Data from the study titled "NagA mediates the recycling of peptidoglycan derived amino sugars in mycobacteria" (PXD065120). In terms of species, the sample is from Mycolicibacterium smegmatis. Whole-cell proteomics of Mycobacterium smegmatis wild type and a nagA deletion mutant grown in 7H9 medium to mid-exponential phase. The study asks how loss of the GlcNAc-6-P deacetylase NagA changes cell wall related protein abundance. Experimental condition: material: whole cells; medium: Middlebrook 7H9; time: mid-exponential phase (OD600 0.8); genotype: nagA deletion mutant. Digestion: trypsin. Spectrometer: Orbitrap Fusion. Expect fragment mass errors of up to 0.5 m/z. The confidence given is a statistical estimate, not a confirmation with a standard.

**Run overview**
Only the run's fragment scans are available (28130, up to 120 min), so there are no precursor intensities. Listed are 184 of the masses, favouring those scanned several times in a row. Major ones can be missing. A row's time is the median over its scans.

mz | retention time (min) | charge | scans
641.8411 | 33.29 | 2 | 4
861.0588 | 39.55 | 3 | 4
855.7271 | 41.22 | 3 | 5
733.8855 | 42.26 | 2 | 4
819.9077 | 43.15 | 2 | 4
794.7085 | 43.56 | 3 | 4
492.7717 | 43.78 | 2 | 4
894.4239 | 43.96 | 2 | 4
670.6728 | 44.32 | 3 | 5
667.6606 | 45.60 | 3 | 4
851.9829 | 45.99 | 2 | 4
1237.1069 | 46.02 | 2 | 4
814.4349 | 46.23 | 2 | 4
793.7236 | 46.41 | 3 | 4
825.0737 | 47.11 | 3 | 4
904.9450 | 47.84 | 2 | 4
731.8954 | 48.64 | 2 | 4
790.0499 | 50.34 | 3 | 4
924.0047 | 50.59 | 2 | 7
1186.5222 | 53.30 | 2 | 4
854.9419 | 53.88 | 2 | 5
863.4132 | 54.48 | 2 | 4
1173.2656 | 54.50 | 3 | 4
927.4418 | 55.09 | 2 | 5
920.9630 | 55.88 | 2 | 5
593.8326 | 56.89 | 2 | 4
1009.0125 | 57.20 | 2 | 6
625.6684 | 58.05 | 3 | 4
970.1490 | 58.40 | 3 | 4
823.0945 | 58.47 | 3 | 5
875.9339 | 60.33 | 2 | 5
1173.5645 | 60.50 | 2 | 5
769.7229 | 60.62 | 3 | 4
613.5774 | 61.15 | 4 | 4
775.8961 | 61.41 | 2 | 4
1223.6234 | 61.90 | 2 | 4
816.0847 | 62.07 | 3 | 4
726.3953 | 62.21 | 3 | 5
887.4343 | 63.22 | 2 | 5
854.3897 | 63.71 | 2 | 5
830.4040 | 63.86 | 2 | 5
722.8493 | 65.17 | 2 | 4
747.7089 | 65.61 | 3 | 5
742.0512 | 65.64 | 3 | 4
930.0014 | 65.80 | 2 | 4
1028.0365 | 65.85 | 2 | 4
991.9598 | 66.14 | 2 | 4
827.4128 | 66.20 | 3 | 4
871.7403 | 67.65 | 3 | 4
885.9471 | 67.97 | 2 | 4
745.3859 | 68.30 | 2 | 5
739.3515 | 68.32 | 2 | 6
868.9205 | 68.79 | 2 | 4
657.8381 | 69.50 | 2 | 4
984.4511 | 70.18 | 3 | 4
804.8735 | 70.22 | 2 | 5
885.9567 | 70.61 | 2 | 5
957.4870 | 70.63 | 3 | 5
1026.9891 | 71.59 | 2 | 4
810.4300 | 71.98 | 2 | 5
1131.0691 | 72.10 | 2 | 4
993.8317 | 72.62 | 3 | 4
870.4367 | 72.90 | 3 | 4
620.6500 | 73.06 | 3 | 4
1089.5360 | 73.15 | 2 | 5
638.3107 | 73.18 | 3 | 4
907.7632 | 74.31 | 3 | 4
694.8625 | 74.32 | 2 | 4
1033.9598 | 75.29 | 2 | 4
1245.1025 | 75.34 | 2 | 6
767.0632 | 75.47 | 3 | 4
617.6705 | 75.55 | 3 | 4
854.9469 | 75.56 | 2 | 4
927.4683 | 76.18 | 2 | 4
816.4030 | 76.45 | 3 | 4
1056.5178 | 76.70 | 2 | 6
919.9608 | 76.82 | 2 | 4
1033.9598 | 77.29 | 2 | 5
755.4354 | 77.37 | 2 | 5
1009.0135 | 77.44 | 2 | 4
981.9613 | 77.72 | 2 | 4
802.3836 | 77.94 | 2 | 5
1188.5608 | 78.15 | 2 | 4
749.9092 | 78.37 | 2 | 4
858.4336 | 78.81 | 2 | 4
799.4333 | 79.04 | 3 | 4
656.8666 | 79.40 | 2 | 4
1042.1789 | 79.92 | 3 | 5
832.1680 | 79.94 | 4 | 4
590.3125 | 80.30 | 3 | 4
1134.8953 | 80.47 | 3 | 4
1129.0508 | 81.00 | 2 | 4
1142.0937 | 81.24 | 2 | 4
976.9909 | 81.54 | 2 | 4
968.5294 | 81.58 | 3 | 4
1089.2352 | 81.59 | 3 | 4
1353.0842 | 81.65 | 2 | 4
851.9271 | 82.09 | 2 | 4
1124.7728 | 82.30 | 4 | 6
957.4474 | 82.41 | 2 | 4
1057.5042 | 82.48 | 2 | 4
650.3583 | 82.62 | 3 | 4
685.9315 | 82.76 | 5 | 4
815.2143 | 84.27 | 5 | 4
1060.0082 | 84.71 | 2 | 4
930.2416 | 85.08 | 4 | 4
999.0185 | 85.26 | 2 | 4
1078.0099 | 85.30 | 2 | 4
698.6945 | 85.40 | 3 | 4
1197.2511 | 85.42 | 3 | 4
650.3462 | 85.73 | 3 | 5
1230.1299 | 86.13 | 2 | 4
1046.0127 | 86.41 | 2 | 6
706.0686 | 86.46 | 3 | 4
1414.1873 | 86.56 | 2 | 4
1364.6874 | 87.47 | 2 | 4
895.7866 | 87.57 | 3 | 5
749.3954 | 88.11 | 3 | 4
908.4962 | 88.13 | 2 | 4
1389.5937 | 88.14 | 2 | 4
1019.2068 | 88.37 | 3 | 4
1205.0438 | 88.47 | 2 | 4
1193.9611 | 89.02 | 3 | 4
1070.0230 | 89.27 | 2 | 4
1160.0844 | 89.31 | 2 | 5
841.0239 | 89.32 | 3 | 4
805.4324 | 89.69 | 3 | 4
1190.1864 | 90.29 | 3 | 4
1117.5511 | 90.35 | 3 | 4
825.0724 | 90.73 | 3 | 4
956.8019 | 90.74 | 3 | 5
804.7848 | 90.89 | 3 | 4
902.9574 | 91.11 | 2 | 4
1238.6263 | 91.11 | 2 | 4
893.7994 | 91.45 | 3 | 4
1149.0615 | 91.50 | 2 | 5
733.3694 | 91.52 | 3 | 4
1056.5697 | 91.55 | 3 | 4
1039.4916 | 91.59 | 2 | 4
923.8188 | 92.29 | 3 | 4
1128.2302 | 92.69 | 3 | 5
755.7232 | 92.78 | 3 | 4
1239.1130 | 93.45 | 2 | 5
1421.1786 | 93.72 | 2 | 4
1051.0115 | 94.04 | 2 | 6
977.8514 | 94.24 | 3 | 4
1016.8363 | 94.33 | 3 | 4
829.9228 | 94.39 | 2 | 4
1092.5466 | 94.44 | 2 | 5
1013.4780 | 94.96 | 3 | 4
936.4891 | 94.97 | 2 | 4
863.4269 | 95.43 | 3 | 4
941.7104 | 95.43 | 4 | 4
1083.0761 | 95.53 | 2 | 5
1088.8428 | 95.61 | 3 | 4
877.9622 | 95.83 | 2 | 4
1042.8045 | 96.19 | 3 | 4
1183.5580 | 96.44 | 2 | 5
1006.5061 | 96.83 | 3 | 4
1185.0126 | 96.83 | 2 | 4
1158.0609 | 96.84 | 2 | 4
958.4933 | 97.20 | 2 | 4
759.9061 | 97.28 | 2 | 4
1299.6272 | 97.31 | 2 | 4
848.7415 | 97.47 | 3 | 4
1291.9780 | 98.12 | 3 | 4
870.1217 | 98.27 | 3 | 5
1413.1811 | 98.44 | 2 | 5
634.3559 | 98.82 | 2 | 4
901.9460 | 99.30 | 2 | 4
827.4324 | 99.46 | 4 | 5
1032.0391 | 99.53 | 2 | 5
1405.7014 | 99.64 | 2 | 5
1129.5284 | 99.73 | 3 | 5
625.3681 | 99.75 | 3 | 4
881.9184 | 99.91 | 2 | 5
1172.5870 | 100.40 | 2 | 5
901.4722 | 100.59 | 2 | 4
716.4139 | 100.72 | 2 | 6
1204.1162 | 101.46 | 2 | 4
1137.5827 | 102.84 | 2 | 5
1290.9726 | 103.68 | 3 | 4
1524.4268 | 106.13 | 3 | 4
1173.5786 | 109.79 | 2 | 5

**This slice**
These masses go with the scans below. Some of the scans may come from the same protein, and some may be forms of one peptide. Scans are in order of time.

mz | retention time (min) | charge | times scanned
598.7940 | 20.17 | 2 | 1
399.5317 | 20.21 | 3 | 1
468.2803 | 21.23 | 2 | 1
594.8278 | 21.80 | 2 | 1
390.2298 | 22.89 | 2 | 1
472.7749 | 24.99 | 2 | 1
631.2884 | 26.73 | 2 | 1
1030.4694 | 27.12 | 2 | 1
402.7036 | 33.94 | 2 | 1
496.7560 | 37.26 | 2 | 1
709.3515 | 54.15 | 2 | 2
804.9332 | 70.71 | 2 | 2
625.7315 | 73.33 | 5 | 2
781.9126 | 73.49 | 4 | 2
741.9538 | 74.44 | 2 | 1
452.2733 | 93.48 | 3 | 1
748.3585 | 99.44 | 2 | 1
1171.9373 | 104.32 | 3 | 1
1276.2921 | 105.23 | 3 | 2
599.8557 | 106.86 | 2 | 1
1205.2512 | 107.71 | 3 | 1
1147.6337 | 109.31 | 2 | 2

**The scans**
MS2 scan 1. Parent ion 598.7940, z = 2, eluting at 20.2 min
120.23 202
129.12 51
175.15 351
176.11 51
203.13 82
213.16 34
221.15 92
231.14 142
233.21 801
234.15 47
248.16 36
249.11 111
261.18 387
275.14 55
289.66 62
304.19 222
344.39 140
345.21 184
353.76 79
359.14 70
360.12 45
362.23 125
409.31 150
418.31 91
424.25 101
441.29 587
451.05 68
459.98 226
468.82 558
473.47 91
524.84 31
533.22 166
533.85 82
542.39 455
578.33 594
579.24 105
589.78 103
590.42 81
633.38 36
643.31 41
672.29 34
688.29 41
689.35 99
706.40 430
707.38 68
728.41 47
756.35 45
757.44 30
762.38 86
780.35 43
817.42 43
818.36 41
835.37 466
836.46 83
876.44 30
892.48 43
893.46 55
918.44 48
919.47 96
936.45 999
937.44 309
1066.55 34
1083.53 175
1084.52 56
Best hit: LFTEQHHER [very high]
Peak annotations:
imm. F 120.23
y1 175.15
a2 233.21
b2 261.18
y4++ 289.66
y2 304.19
y5++ 353.76
b3 362.23
y6-H2O++ 409.31
y6++ 418.31
y3-NH3 424.25
y3 441.29
y7-H2O++ 459.98
y7++ 468.82
y8++ 542.39
y4 578.33
y4 iso1 579.24
prec-H2O++ 589.78
y5-H2O 688.29
y5-NH3 689.35
y5 706.40
y5 iso1 707.38
a6 728.41
b6 756.35
y6-H2O 817.42
y6 835.37
y6 iso1 836.46
b7-NH3 876.44
b7 893.46
y7-H2O 918.44
y7-NH3 919.47
y7 936.45
y7 iso1 937.44
y8-NH3 1066.55
y8 1083.53
y8 iso1 1084.52

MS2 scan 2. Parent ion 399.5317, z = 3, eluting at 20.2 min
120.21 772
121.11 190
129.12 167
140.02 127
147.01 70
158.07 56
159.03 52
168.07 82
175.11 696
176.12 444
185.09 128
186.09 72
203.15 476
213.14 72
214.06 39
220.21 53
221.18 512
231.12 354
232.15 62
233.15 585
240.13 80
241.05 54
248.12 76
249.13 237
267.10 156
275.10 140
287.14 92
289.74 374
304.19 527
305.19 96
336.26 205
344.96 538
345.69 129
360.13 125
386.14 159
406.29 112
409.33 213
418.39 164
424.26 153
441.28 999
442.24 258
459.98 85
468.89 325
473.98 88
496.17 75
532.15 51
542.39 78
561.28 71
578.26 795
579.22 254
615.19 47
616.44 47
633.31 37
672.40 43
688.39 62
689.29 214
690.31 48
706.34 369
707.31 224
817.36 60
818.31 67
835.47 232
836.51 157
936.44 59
Same neutral mass as scan 1, in a different charge state and at about the same time. Shared peaks include that scan's y4, y4++, y5, y6, y6++, y7, y7++ and y8++.
Best hit: LFTEQHHER [very high]
Peak annotations:
imm. F 120.21
y1-NH3 158.07
y1 175.11
y3++ 221.18
a2 233.15
y2-NH3 287.14
y4++ 289.74
y2 304.19
y6-H2O++ 409.33
y6++ 418.39
y3-NH3 424.26
y3 441.28
y3 iso1 442.24
y7-H2O++ 459.98
y7++ 468.89
y8++ 542.39
y4-NH3 561.28
y4 578.26
y4 iso1 579.22
y5-H2O 688.39
y5-NH3 689.29
y5-NH3 iso1 690.31
y5 706.34
y6-H2O 817.36
y6 835.47
y6 iso1 836.51
y7 936.44

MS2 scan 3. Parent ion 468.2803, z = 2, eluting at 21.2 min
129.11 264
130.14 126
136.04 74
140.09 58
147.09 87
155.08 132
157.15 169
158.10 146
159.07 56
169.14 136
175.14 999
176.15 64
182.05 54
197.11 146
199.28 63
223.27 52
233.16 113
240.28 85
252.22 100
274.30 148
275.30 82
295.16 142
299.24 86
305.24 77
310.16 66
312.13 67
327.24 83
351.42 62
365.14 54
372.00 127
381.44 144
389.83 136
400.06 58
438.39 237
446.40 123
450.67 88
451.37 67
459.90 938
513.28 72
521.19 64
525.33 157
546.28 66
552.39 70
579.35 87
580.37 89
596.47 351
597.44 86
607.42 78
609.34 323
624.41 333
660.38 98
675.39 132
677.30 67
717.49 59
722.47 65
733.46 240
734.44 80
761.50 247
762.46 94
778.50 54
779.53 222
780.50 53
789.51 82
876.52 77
Best hit: RGLPTVHR [very high]
Peak annotations:
a1 129.11
y1-H2O 157.15
y1 175.14
b2-NH3 197.11
y2-NH3 295.16
a3 299.24
y5++ 305.24
b3-NH3 310.16
y2 312.13
b3 327.24
b7++ or y7-H2O++ 381.44
b5 525.33
b6-NH3 607.42
y5 609.34
b6 624.41
y6 722.47
a7 733.46
b7 761.50
y7 779.53
y7 iso1 780.50

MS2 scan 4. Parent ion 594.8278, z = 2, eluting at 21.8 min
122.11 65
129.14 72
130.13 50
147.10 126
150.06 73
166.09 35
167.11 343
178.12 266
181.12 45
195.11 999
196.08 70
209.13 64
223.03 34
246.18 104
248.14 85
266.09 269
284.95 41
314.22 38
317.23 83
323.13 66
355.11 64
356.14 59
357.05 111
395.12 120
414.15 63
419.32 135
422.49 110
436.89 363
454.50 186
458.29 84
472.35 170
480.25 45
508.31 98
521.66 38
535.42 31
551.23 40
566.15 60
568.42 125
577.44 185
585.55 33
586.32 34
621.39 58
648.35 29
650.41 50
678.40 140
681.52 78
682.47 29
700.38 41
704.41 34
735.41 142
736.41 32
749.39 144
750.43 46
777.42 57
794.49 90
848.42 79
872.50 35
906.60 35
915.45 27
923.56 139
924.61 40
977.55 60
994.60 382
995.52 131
Best hit: GHAELINHAVK [very high]
Peak annotations:
y1-H2O 129.14
y1 147.10
a2 167.11
b2-NH3 178.12
b2 195.11
y2 246.18
b3-H2O 248.14
b3 266.09
y3 317.23
b4 395.12
b8++ 436.89
b9++ 472.35
a5 480.25
b5 508.31
y5-NH3 551.23
y5 568.42
b6 621.39
y6 681.52
y6 iso1 682.47
b7 735.41
b7 iso1 736.41
y7-NH3 777.42
y7 794.49
b8 872.50
y8-NH3 906.60
y8 923.56
y8 iso1 924.61
y9-NH3 977.55
y9 994.60
y9 iso1 995.52

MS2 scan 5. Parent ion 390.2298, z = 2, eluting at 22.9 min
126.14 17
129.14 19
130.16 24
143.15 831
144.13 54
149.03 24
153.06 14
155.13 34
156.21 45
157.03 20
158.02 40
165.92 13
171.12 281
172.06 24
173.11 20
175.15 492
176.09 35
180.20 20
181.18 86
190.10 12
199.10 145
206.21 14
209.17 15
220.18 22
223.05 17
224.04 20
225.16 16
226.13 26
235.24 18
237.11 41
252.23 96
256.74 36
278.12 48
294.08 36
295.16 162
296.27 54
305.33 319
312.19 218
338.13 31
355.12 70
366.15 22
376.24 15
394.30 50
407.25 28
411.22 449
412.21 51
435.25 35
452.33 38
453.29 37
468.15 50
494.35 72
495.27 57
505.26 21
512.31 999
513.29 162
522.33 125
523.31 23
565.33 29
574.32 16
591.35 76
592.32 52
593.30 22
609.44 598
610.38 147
Relative to scan 3, this peptide measures about 156.10 Da lighter. The peaks in common include that scan's y1, y2, y5 and y5++. Shifted by that mass: that scan's b3 to 171.12 (b2 here).
Best hit: GLPTVHR [very high]
Peak annotations:
a2 143.15
b2 171.12
y1 175.15
y2-NH3 295.16
y5++ 305.33
y2 312.19
y3 411.22
y3 iso1 412.21
y4-H2O 494.35
y4 512.31
y4 iso1 513.29
y5-H2O 591.35
y5 609.44
y5 iso1 610.38

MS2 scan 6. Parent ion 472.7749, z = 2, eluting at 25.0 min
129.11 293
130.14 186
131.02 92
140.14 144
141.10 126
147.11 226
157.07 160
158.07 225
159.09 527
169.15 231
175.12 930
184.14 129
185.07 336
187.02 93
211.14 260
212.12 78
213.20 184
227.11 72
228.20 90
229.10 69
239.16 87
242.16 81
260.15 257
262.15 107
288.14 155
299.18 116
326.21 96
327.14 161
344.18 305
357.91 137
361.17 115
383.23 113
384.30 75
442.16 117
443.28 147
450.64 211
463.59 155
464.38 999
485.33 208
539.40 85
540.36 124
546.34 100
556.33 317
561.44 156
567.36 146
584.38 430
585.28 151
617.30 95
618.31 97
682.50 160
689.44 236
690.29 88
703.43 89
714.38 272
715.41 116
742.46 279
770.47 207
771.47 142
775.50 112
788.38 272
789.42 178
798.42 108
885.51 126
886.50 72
Best hit: RVQTVWR [very high]
Peak annotations:
a1 129.11
imm. W 159.09
y1 175.12
a2 228.20
b2-NH3 239.16
y2-NH3 344.18
y2 361.17
b3 384.30
y3-NH3 443.28
b4 485.33
y4 561.44
b5-NH3 567.36
b5 584.38
b5 iso1 585.28
y5 689.44
y5 iso1 690.29
b6 770.47
y6 788.38
y6 iso1 789.42

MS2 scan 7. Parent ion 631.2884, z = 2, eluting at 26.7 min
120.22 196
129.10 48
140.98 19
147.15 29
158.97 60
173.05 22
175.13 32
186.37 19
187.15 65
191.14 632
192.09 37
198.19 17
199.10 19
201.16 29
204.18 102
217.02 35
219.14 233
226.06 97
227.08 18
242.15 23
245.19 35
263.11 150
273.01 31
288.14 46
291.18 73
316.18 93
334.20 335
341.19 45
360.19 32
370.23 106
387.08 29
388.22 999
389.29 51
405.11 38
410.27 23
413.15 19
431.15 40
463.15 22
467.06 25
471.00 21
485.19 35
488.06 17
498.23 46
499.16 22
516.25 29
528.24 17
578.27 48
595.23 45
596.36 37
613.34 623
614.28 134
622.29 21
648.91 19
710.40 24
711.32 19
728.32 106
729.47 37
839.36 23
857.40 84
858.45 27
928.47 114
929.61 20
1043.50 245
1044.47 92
Best hit: AFDAEDPQPSGK [very high]
Peak annotations:
imm. F 120.22
y1-H2O 129.10
y1 147.15
y2-NH3 187.15
a2 191.14
b2-H2O 201.16
y2 204.18
b2 219.14
y3 291.18
b3-H2O 316.18
b3 334.20
y4-H2O 370.23
y4 388.22
y4 iso1 389.29
b4 405.11
y5-H2O 498.23
y6 613.34
y6 iso1 614.28
prec-H2O++ 622.29
y7-H2O 710.40
y7 or b7-H2O 728.32
y8-H2O 839.36
y8 857.40
y8 iso1 858.45
y9 928.47
y9 iso1 929.61
y10 1043.50
y10 iso1 1044.47

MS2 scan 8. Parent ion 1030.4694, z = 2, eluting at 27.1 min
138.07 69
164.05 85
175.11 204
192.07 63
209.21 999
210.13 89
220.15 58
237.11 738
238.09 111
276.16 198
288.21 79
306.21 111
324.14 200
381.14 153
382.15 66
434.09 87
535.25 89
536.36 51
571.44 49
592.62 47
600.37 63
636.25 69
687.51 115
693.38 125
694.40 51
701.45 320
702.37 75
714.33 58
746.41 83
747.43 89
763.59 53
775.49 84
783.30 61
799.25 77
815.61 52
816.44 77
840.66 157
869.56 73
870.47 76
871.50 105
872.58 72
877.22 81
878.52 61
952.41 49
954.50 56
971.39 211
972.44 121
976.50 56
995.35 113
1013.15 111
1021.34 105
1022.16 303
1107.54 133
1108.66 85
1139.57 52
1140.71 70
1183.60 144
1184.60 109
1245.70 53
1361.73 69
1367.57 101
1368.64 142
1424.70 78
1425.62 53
Best hit: HVSGPGTGPSPDTATYTSGDR [very high]
Peak annotations:
y1 175.11
a2 209.21
b2 237.11
b3-H2O 306.21
b3 324.14
b4 381.14
y4 434.09
y5 or b6 535.25
b7 636.25
b8 693.38
b8 iso1 694.40
y7 799.25
y17++ 840.66
y8 870.47
y9-NH3 954.50
y9 971.39
y9 iso1 972.44
prec-H2O++ 1021.34
y11 1183.60
y11 iso1 1184.60
y13 1367.57
y14 1424.70
y14 iso1 1425.62

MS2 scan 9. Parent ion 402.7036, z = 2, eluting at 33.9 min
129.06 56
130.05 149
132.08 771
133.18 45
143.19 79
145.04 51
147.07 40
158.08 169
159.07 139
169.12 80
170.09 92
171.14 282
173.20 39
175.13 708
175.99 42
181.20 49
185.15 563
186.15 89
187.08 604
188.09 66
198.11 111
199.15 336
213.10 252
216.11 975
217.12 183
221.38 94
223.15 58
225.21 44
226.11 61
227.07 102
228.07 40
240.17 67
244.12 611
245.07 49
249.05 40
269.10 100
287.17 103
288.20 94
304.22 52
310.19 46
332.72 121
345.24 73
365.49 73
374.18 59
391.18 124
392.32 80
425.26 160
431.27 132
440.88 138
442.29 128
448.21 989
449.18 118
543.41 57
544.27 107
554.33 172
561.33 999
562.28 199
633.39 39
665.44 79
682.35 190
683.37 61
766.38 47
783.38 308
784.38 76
Best hit: GWLGSER [very high]
Peak annotations:
y1-NH3 158.08
imm. W 159.07
y1 175.13
a2 216.11
b2-H2O 226.11
b2 244.12
y2-NH3 287.17
y2 304.22
y3 391.18
y4 448.21
y4 iso1 449.18
y5-NH3 544.27
y5 561.33
y5 iso1 562.28

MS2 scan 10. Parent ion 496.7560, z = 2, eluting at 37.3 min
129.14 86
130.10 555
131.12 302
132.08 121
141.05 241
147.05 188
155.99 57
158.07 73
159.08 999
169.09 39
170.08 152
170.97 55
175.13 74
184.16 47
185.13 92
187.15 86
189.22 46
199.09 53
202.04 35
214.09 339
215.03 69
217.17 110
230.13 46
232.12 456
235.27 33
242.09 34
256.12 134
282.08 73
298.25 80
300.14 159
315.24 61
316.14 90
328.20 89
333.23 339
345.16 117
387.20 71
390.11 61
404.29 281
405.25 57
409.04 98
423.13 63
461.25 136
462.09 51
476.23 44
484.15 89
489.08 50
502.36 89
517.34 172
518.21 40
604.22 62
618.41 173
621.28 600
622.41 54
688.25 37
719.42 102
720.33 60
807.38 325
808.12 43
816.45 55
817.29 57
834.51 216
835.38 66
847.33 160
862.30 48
Best hit: GTDTTIAWK [very high]
Peak annotations:
y1-H2O 129.14
y1-NH3 130.10
b2-H2O 141.05
y1 147.05
b3-H2O 256.12
y2-H2O 315.24
y2-NH3 316.14
y2 333.23
y3-NH3 387.20
y3 404.29
y3 iso1 405.25
b5 476.23
y4 517.34
y4 iso1 518.21
y5 618.41
y6 719.42
y6 iso1 720.33
y7-H2O 816.45
y7 834.51
y7 iso1 835.38

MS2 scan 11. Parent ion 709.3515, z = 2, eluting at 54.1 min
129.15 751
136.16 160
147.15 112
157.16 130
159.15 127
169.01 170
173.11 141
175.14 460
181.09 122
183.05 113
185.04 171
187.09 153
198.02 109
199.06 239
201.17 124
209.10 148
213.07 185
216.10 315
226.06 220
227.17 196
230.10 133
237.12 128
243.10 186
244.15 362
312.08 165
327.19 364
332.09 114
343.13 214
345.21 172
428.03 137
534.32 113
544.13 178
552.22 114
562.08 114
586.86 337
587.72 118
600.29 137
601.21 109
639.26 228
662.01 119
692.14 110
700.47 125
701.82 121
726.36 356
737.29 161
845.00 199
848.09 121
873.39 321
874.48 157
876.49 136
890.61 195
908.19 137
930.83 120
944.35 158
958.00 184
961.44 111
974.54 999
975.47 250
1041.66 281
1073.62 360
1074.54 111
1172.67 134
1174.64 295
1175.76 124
Best hit: NETVTFSSTYIR [very high]
Peak annotations:
imm. Y 136.16
y1-H2O 157.16
y1 175.14
a2 216.10
b2-H2O 226.06
b2 244.15
b3-H2O 327.19
b3 345.21
y4-H2O 534.32
y4 552.22
y5 639.26
prec-H2O++ 700.47
y6 726.36
y7 873.39
y7 iso1 874.48
y8 974.54
y8 iso1 975.47
y9 1073.62
y9 iso1 1074.54
y10 1174.64
y10 iso1 1175.76

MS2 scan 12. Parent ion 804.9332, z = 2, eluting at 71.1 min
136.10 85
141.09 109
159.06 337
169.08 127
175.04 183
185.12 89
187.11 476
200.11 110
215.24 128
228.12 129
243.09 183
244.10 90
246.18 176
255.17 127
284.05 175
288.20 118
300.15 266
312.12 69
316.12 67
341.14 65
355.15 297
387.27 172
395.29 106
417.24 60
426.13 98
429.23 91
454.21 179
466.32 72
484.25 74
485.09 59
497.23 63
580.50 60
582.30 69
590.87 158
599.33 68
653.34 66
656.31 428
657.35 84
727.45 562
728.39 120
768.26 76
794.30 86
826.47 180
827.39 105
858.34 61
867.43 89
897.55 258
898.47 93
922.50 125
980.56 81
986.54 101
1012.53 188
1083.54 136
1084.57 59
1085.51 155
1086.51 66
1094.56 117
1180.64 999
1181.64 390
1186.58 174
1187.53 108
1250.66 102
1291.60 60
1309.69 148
Best hit: SVIEPADAVAGPDVLR [very high]
Peak annotations:
a2 159.06
b2-H2O 169.08
y1 175.04
b2 187.11
y2 288.20
b3 300.15
y3 387.27
b4 429.23
y4-H2O 484.25
y5-NH3 582.30
y12++ 590.87
y5 599.33
y6 656.31
y6 iso1 657.35
y7 727.45
y7 iso1 728.39
y8 826.47
y8 iso1 827.39
y9 897.55
y9 iso1 898.47
y10 1012.53
y11 1083.54
y11 iso1 1084.57
y12 1180.64
y12 iso1 1181.64
y13-H2O 1291.60
y13 1309.69

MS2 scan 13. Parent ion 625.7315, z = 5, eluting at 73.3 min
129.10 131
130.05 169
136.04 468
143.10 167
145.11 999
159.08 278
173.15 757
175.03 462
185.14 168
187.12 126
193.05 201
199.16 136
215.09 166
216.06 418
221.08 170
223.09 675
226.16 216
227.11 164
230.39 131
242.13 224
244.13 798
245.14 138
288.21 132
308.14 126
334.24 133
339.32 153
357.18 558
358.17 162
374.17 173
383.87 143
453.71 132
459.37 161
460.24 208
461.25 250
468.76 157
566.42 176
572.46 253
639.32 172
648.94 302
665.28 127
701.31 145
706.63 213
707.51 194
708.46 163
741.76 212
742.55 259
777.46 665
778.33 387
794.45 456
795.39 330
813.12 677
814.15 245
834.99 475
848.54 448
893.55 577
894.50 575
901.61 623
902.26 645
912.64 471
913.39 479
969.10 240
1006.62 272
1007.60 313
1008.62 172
Best hit: TASYTVARPLQLGAAAAADRPDVQELFHR [very high]
Peak annotations:
imm. Y 136.04
a2 145.11
b2 173.15
y1 175.03
y3++ 230.39
b3-H2O 242.13
y3 459.37
y4 572.46
y10++ 648.94
y5 701.31
b14-H2O++ or y11++ 706.63
y13++ or b16-H2O++ 777.46
y14++ 813.12
y23+++ 834.99
y15++ 848.54
y25+++ 901.61
y17++ 912.64
y18++ 969.10

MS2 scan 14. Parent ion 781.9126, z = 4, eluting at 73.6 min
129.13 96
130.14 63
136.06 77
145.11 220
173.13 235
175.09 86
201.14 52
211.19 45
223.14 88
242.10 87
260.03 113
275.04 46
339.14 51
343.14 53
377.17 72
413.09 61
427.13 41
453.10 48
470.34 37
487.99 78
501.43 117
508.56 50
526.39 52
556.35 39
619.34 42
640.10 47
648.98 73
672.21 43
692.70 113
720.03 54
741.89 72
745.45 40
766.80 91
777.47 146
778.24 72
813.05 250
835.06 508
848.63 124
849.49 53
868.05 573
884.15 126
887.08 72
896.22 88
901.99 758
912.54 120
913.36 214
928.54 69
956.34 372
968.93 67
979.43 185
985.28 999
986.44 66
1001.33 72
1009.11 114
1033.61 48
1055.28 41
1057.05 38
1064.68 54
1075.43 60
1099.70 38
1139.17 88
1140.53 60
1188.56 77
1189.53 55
Same neutral mass as scan 13, in a different charge state and at about the same time. The peaks in common include scan 13's b2, y1, y10++, y17++, y18++ and y23+++.
Best hit: TASYTVARPLQLGAAAAADRPDVQELFHR [very high]
Peak annotations:
imm. Y 136.06
a2 145.11
b2 173.13
y1 175.09
b3-H2O 242.10
b3 260.03
y10++ 648.98
y14++ or b17-H2O++ 813.05
y23+++ 835.06
y15++ or b18-H2O++ 848.63
y24+++ 868.05
y16++ 884.15
y17++ 912.54
y7 928.54
y26+++ 956.34
y18++ 968.93
y27+++ 985.28
y9 1140.53
b11 1188.56
b11 iso1 1189.53

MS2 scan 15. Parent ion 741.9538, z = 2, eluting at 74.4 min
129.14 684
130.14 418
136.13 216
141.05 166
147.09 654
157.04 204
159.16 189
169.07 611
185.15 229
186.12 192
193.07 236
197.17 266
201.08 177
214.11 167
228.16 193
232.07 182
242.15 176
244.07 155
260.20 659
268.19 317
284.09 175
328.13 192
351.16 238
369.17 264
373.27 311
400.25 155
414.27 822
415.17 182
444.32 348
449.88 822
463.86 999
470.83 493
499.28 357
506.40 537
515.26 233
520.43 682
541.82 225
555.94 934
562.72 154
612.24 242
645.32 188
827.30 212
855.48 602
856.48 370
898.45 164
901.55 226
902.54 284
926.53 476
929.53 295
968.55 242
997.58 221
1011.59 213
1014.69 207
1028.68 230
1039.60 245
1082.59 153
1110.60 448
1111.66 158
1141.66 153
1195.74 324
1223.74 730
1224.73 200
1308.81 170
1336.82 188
Best hit: KRDDLQAVIALLK [very high]
Peak annotations:
y1-H2O 129.14
y1 147.09
y2-H2O 242.15
y2 260.20
b2-NH3 268.19
y3 373.27
b3 400.25
b7++ 414.27
y4 444.32
b8++ 463.86
b4 515.26
b9++ 520.43
b10++ 555.94
b7 827.30
y8 855.48
y8 iso1 856.48
b8 926.53
y9 968.55
a9 1011.59
b9 1039.60
a10 1082.59
b10 1110.60
b10 iso1 1111.66
b11 1223.74
b11 iso1 1224.73
a12 1308.81
b12 1336.82

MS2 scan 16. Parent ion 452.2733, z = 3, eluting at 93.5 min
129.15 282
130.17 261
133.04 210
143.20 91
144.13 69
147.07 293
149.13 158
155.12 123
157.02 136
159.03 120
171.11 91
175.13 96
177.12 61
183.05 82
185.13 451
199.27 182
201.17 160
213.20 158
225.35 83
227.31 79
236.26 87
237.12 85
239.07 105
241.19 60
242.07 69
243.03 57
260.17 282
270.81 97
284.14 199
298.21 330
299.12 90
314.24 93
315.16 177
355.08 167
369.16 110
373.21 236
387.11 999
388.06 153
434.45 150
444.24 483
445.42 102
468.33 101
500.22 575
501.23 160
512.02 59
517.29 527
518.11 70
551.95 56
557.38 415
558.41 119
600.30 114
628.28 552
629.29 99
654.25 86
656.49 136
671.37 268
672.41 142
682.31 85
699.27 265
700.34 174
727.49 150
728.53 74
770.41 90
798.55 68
Against scan 15, the neutral mass is about 128.09 Da lighter. Recurring here: scan 15's y1, y2, y3 and y4. Shifted by that mass: scan 15's b4 to 387.11 (b3 here), b7 to 699.27 (b6 here), b8 to 798.55 (b7 here), y8 to 727.49 (y7 here).
Best hit: RDDLQAVIALLK [very high]
Peak annotations:
a1 or y1-H2O 129.15
y1 147.07
y2 260.17
b3-H2O 369.16
y3 373.21
b3 387.11
b3 iso1 388.06
y4 444.24
y4 iso1 445.42
b4 500.22
b4 iso1 501.23
y5 557.38
y5 iso1 558.41
a5 or y11++ 600.30
b5 628.28
b5 iso1 629.29
y6 656.49
b6 699.27
y7 727.49
y7 iso1 728.53
b7 798.55

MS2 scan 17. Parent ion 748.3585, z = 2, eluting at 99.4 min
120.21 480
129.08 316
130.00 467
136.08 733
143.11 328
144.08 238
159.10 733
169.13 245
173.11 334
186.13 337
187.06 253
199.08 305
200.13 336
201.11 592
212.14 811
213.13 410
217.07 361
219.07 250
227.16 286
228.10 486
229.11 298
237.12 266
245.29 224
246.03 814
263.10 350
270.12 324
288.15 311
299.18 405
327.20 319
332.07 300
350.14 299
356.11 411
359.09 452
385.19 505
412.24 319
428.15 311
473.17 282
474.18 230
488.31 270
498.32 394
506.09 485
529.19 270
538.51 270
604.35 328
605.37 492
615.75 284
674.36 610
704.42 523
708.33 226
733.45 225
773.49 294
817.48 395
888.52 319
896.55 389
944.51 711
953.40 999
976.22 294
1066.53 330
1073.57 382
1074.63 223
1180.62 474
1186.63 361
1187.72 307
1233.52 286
Best hit: FDSVDDLVVAMER [high]
Peak annotations:
b2-H2O 245.29
b2 263.10
b3-H2O 332.07
b3 350.14
y4-H2O 488.31
y4 506.09
y5 605.37
y6 704.42
y7 817.48
y11 1233.52

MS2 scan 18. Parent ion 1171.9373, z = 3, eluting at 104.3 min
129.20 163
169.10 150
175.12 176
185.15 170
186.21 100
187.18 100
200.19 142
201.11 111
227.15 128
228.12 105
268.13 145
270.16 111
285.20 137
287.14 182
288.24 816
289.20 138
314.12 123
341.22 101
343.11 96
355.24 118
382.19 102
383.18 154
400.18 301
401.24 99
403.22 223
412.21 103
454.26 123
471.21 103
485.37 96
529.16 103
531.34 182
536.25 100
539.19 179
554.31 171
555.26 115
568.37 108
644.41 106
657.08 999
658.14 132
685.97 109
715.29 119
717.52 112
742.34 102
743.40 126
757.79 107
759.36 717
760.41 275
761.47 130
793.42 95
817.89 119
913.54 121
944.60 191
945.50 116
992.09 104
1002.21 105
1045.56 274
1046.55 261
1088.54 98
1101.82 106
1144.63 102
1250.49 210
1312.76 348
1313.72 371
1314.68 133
Best hit: IGNDLGVAFQLRDDVLGVFGDPAVTGKPSGDDLR [high]
Peak annotations:
y1 175.12
b3-NH3 268.13
b3 285.20
y2 288.24
b4-H2O 382.19
b4-NH3 383.18
b4 400.18
b4 iso1 401.24
y3 403.22
y13++ 657.08
y7-NH3 742.34
y7 759.36
y7 iso1 760.41
y9 944.60
y9 iso1 945.50
y10 1045.56
b21++ 1101.82
y11 1144.63
y24++ 1250.49
y13 1312.76
y25++ or b26++ 1313.72

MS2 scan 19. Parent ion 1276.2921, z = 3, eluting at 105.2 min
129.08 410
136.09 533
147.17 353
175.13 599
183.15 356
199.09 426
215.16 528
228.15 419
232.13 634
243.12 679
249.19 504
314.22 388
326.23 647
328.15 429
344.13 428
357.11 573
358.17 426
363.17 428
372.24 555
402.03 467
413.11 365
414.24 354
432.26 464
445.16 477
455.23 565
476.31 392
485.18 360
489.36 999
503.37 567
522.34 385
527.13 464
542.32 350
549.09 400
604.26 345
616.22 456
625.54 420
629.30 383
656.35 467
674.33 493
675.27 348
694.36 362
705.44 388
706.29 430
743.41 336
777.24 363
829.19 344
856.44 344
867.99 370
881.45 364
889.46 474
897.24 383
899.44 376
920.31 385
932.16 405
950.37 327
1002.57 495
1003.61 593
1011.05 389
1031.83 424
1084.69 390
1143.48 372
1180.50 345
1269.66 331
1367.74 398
Best hit: ELTFNSAQSPTEVEQQFTDALSSGTGVLALTDEKGR [high]
Peak annotations:
y1 175.13
a2 215.16
y2 232.13
b2 243.12
b3 344.13
y4 489.36
y5 604.26
y6 705.44
y8 889.46
y9 1002.57

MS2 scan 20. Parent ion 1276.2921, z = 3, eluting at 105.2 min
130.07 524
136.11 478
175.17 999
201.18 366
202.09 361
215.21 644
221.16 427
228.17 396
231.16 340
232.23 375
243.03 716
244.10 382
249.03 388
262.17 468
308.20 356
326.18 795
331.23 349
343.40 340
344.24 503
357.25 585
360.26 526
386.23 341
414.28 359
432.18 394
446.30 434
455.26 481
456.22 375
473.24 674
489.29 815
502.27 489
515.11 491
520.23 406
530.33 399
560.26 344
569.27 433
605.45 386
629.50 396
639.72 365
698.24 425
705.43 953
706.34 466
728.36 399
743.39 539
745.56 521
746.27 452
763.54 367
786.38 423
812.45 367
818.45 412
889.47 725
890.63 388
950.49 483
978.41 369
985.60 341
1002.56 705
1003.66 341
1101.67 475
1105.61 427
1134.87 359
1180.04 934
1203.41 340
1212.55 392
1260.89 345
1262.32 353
The same precursor as scan 19 and at about the same time. The peaks in common include that scan's b3, y1, y2, y4, y6, y8 and y9.
Best hit: ELTFNSAQSPTEVEQQFTDALSSGTGVLALTDEKGR [high]
Peak annotations:
y1 175.17
a2 215.21
y2 232.23
b3 344.24
y3 360.26
y4 489.29
y6 705.43
y6 iso1 706.34
y7 818.45
y8 889.47
y8 iso1 890.63
b9 978.41
y9 1002.56
y9 iso1 1003.66
y10 1101.67
b22++ or y23++ 1212.55

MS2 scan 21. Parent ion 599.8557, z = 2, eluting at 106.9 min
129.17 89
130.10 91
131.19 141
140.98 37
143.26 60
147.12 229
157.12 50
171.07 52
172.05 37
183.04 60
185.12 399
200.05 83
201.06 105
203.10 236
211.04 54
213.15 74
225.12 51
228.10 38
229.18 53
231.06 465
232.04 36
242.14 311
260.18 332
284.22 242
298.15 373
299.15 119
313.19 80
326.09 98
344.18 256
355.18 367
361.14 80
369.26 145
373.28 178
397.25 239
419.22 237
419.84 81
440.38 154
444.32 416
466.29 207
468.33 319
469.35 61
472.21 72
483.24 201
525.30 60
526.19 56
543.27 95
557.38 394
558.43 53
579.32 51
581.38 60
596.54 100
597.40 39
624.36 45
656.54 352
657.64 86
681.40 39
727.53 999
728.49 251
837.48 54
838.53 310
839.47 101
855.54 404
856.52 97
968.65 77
Relative to scan 16, the neutral mass is about 156.10 Da lighter. Recurring here: that scan's y1, y2, y3, y4, y5, y6 and y7. Moved by the same mass: scan 16's b3 to 231.06 (b2 here), b4 to 344.18 (b3 here), b5 to 472.21 (b4 here), b6 to 543.27 (b5 here).
Best hit: DDLQAVIALLK [very high]
Peak annotations:
y1-H2O 129.17
y1-NH3 130.10
y1 147.12
a2 203.10
b2-H2O 213.15
b2 231.06
y2-H2O 242.14
y2 260.18
b3-H2O 326.09
b3 344.18
y3-H2O 355.18
y3 373.28
y4 444.32
b4 472.21
b5-H2O 525.30
b5 543.27
y5 557.38
y5 iso1 558.43
b6-H2O 624.36
y6 656.54
y6 iso1 657.64
y7 727.53
y7 iso1 728.49
y8-NH3 838.53
y8-NH3 iso1 839.47
y8 855.54
y8 iso1 856.52
y9 968.65

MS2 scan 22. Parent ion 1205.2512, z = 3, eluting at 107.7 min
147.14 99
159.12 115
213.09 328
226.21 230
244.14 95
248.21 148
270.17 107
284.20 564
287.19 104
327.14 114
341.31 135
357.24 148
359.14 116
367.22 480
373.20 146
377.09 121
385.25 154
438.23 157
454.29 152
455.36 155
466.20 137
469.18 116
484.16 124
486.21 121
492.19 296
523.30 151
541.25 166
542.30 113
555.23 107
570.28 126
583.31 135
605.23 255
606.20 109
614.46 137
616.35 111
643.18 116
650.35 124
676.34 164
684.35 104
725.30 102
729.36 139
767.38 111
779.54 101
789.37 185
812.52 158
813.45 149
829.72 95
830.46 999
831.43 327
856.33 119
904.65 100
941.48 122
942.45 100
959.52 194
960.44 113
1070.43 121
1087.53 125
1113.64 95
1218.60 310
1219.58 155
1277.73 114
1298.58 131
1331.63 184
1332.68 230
Best hit: IMAGLDQPNNGDAFLAPDATVGILMQEPQLDETK as its M+1 isotope [high]
Peak annotations:
y1 147.14
y2 248.21
y6++ 367.22
b4 373.20
y3 377.09
b5 486.21
y4 492.19
b6-H2O 583.31
y5 605.23
y5 iso1 606.20
b7 729.36
y7 830.46
y7 iso1 831.43
y8-H2O 941.48
y8 959.52
y8 iso1 960.44
y9 1087.53
y10 1218.60
y10 iso1 1219.58
y11 1331.63

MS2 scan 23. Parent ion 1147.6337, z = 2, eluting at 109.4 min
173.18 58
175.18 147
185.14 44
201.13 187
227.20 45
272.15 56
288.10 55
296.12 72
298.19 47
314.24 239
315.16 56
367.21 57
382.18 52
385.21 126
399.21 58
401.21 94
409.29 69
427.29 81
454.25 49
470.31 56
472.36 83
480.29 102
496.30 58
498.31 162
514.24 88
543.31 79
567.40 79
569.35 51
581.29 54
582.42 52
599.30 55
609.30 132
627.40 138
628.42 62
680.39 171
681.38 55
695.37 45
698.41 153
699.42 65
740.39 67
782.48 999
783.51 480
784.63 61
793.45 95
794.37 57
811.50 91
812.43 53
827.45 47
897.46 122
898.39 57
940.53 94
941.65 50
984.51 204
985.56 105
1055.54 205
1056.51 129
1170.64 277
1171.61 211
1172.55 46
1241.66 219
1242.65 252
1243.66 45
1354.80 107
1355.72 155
Best hit: TVLLAEALELADASDPAAAALLR [very high]
Peak annotations:
a2 173.18
y1 175.18
b2 201.13
y2 288.10
b3-H2O 296.12
b3 314.24
a4 399.21
y3 401.21
b4-H2O 409.29
b4 427.29
y4-H2O 454.25
a5 470.31
y4 472.36
b5-H2O 480.29
b5 498.31
y5 543.31
a6 599.30
b6-H2O 609.30
b6 627.40
b6 iso1 628.42
b7-H2O 680.39
b7 698.41
b7 iso1 699.42
y8 782.48
y8 iso1 783.51
b8-H2O 793.45
b8-H2O iso1 794.37
b8 811.50
b8 iso1 812.43
y9 897.46
y9 iso1 898.39
b9 940.53
b9 iso1 941.65
y10 984.51
y10 iso1 985.56
y11 1055.54
y11 iso1 1056.51
y12 1170.64
y12 iso1 1171.61
y13 1241.66
y14 1354.80

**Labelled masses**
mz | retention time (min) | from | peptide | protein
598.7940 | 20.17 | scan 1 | LFTEQHHER | Polyprenyl synthetase (A0R029)
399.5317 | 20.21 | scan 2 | LFTEQHHER | Polyprenyl synthetase (A0R029)
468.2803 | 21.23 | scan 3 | RGLPTVHR | Polyprenyl synthetase (A0R029)
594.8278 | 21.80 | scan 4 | GHAELINHAVK | ribF
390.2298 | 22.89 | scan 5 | GLPTVHR | Polyprenyl synthetase (A0R029)
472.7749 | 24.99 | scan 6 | RVQTVWR | Polyprenyl synthetase (A0R029)
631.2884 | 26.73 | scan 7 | AFDAEDPQPSGK | MSMEG_1165
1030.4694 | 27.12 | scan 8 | HVSGPGTGPSPDTATYTSGDR | mscL
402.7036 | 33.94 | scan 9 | GWLGSER | Polyprenyl synthetase (A0R029)
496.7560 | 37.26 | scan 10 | GTDTTIAWK | MSMEG_1165
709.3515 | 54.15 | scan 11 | NETVTFSSTYIR | ribF
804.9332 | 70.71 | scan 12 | SVIEPADAVAGPDVLR | Polyprenyl synthetase (A0R029)
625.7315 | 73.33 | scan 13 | TASYTVARPLQLGAAAAADRPDVQELFHR | Polyprenyl synthetase (A0R029)
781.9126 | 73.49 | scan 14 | TASYTVARPLQLGAAAAADRPDVQELFHR | Polyprenyl synthetase (A0R029)
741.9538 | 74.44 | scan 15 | KRDDLQAVIALLK | MSMEG_1165
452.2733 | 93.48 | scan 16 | RDDLQAVIALLK | MSMEG_1165
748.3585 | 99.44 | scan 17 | FDSVDDLVVAMER | ribF
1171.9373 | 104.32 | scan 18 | IGNDLGVAFQLRDDVLGVFGDPAVTGKPSGDDLR | Polyprenyl synthetase (A0R029)
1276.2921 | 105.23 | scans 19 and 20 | ELTFNSAQSPTEVEQQFTDALSSGTGVLALTDEKGR | ATP-binding protein (A0QTR2)
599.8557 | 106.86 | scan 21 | DDLQAVIALLK | MSMEG_1165
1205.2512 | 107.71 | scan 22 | IMAGLDQPNNGDAFLAPDATVGILMQEPQLDETK as its M+1 isotope | ettA
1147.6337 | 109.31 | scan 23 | TVLLAEALELADASDPAAAALLR | Polyprenyl synthetase (A0R029)

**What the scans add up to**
- Scans 1, 2, 3, 5, 6, 9, 12, 13, 14, 18 and 23: 9 peptides of Polyprenyl synthetase (MSMEG_4240, A0R029). These scans cover residues 66-81, 107-130, 164-170, 205-267 and 272-294 of its 362 residues.
- Scans 4, 11 and 17: 3 peptides of Riboflavin biosynthesis protein (ribF, I7FJY0). These scans cover residues 30-40, 162-173 and 300-312 of its 325 residues.
- Scans 7, 10, 15, 16 and 21: 5 peptides of Nucleotide-binding protein MSMEG_1165 (MSMEG_1165, A0QRM0). These scans cover residues 36-44, 79-90 and 137-149 of its 163 residues.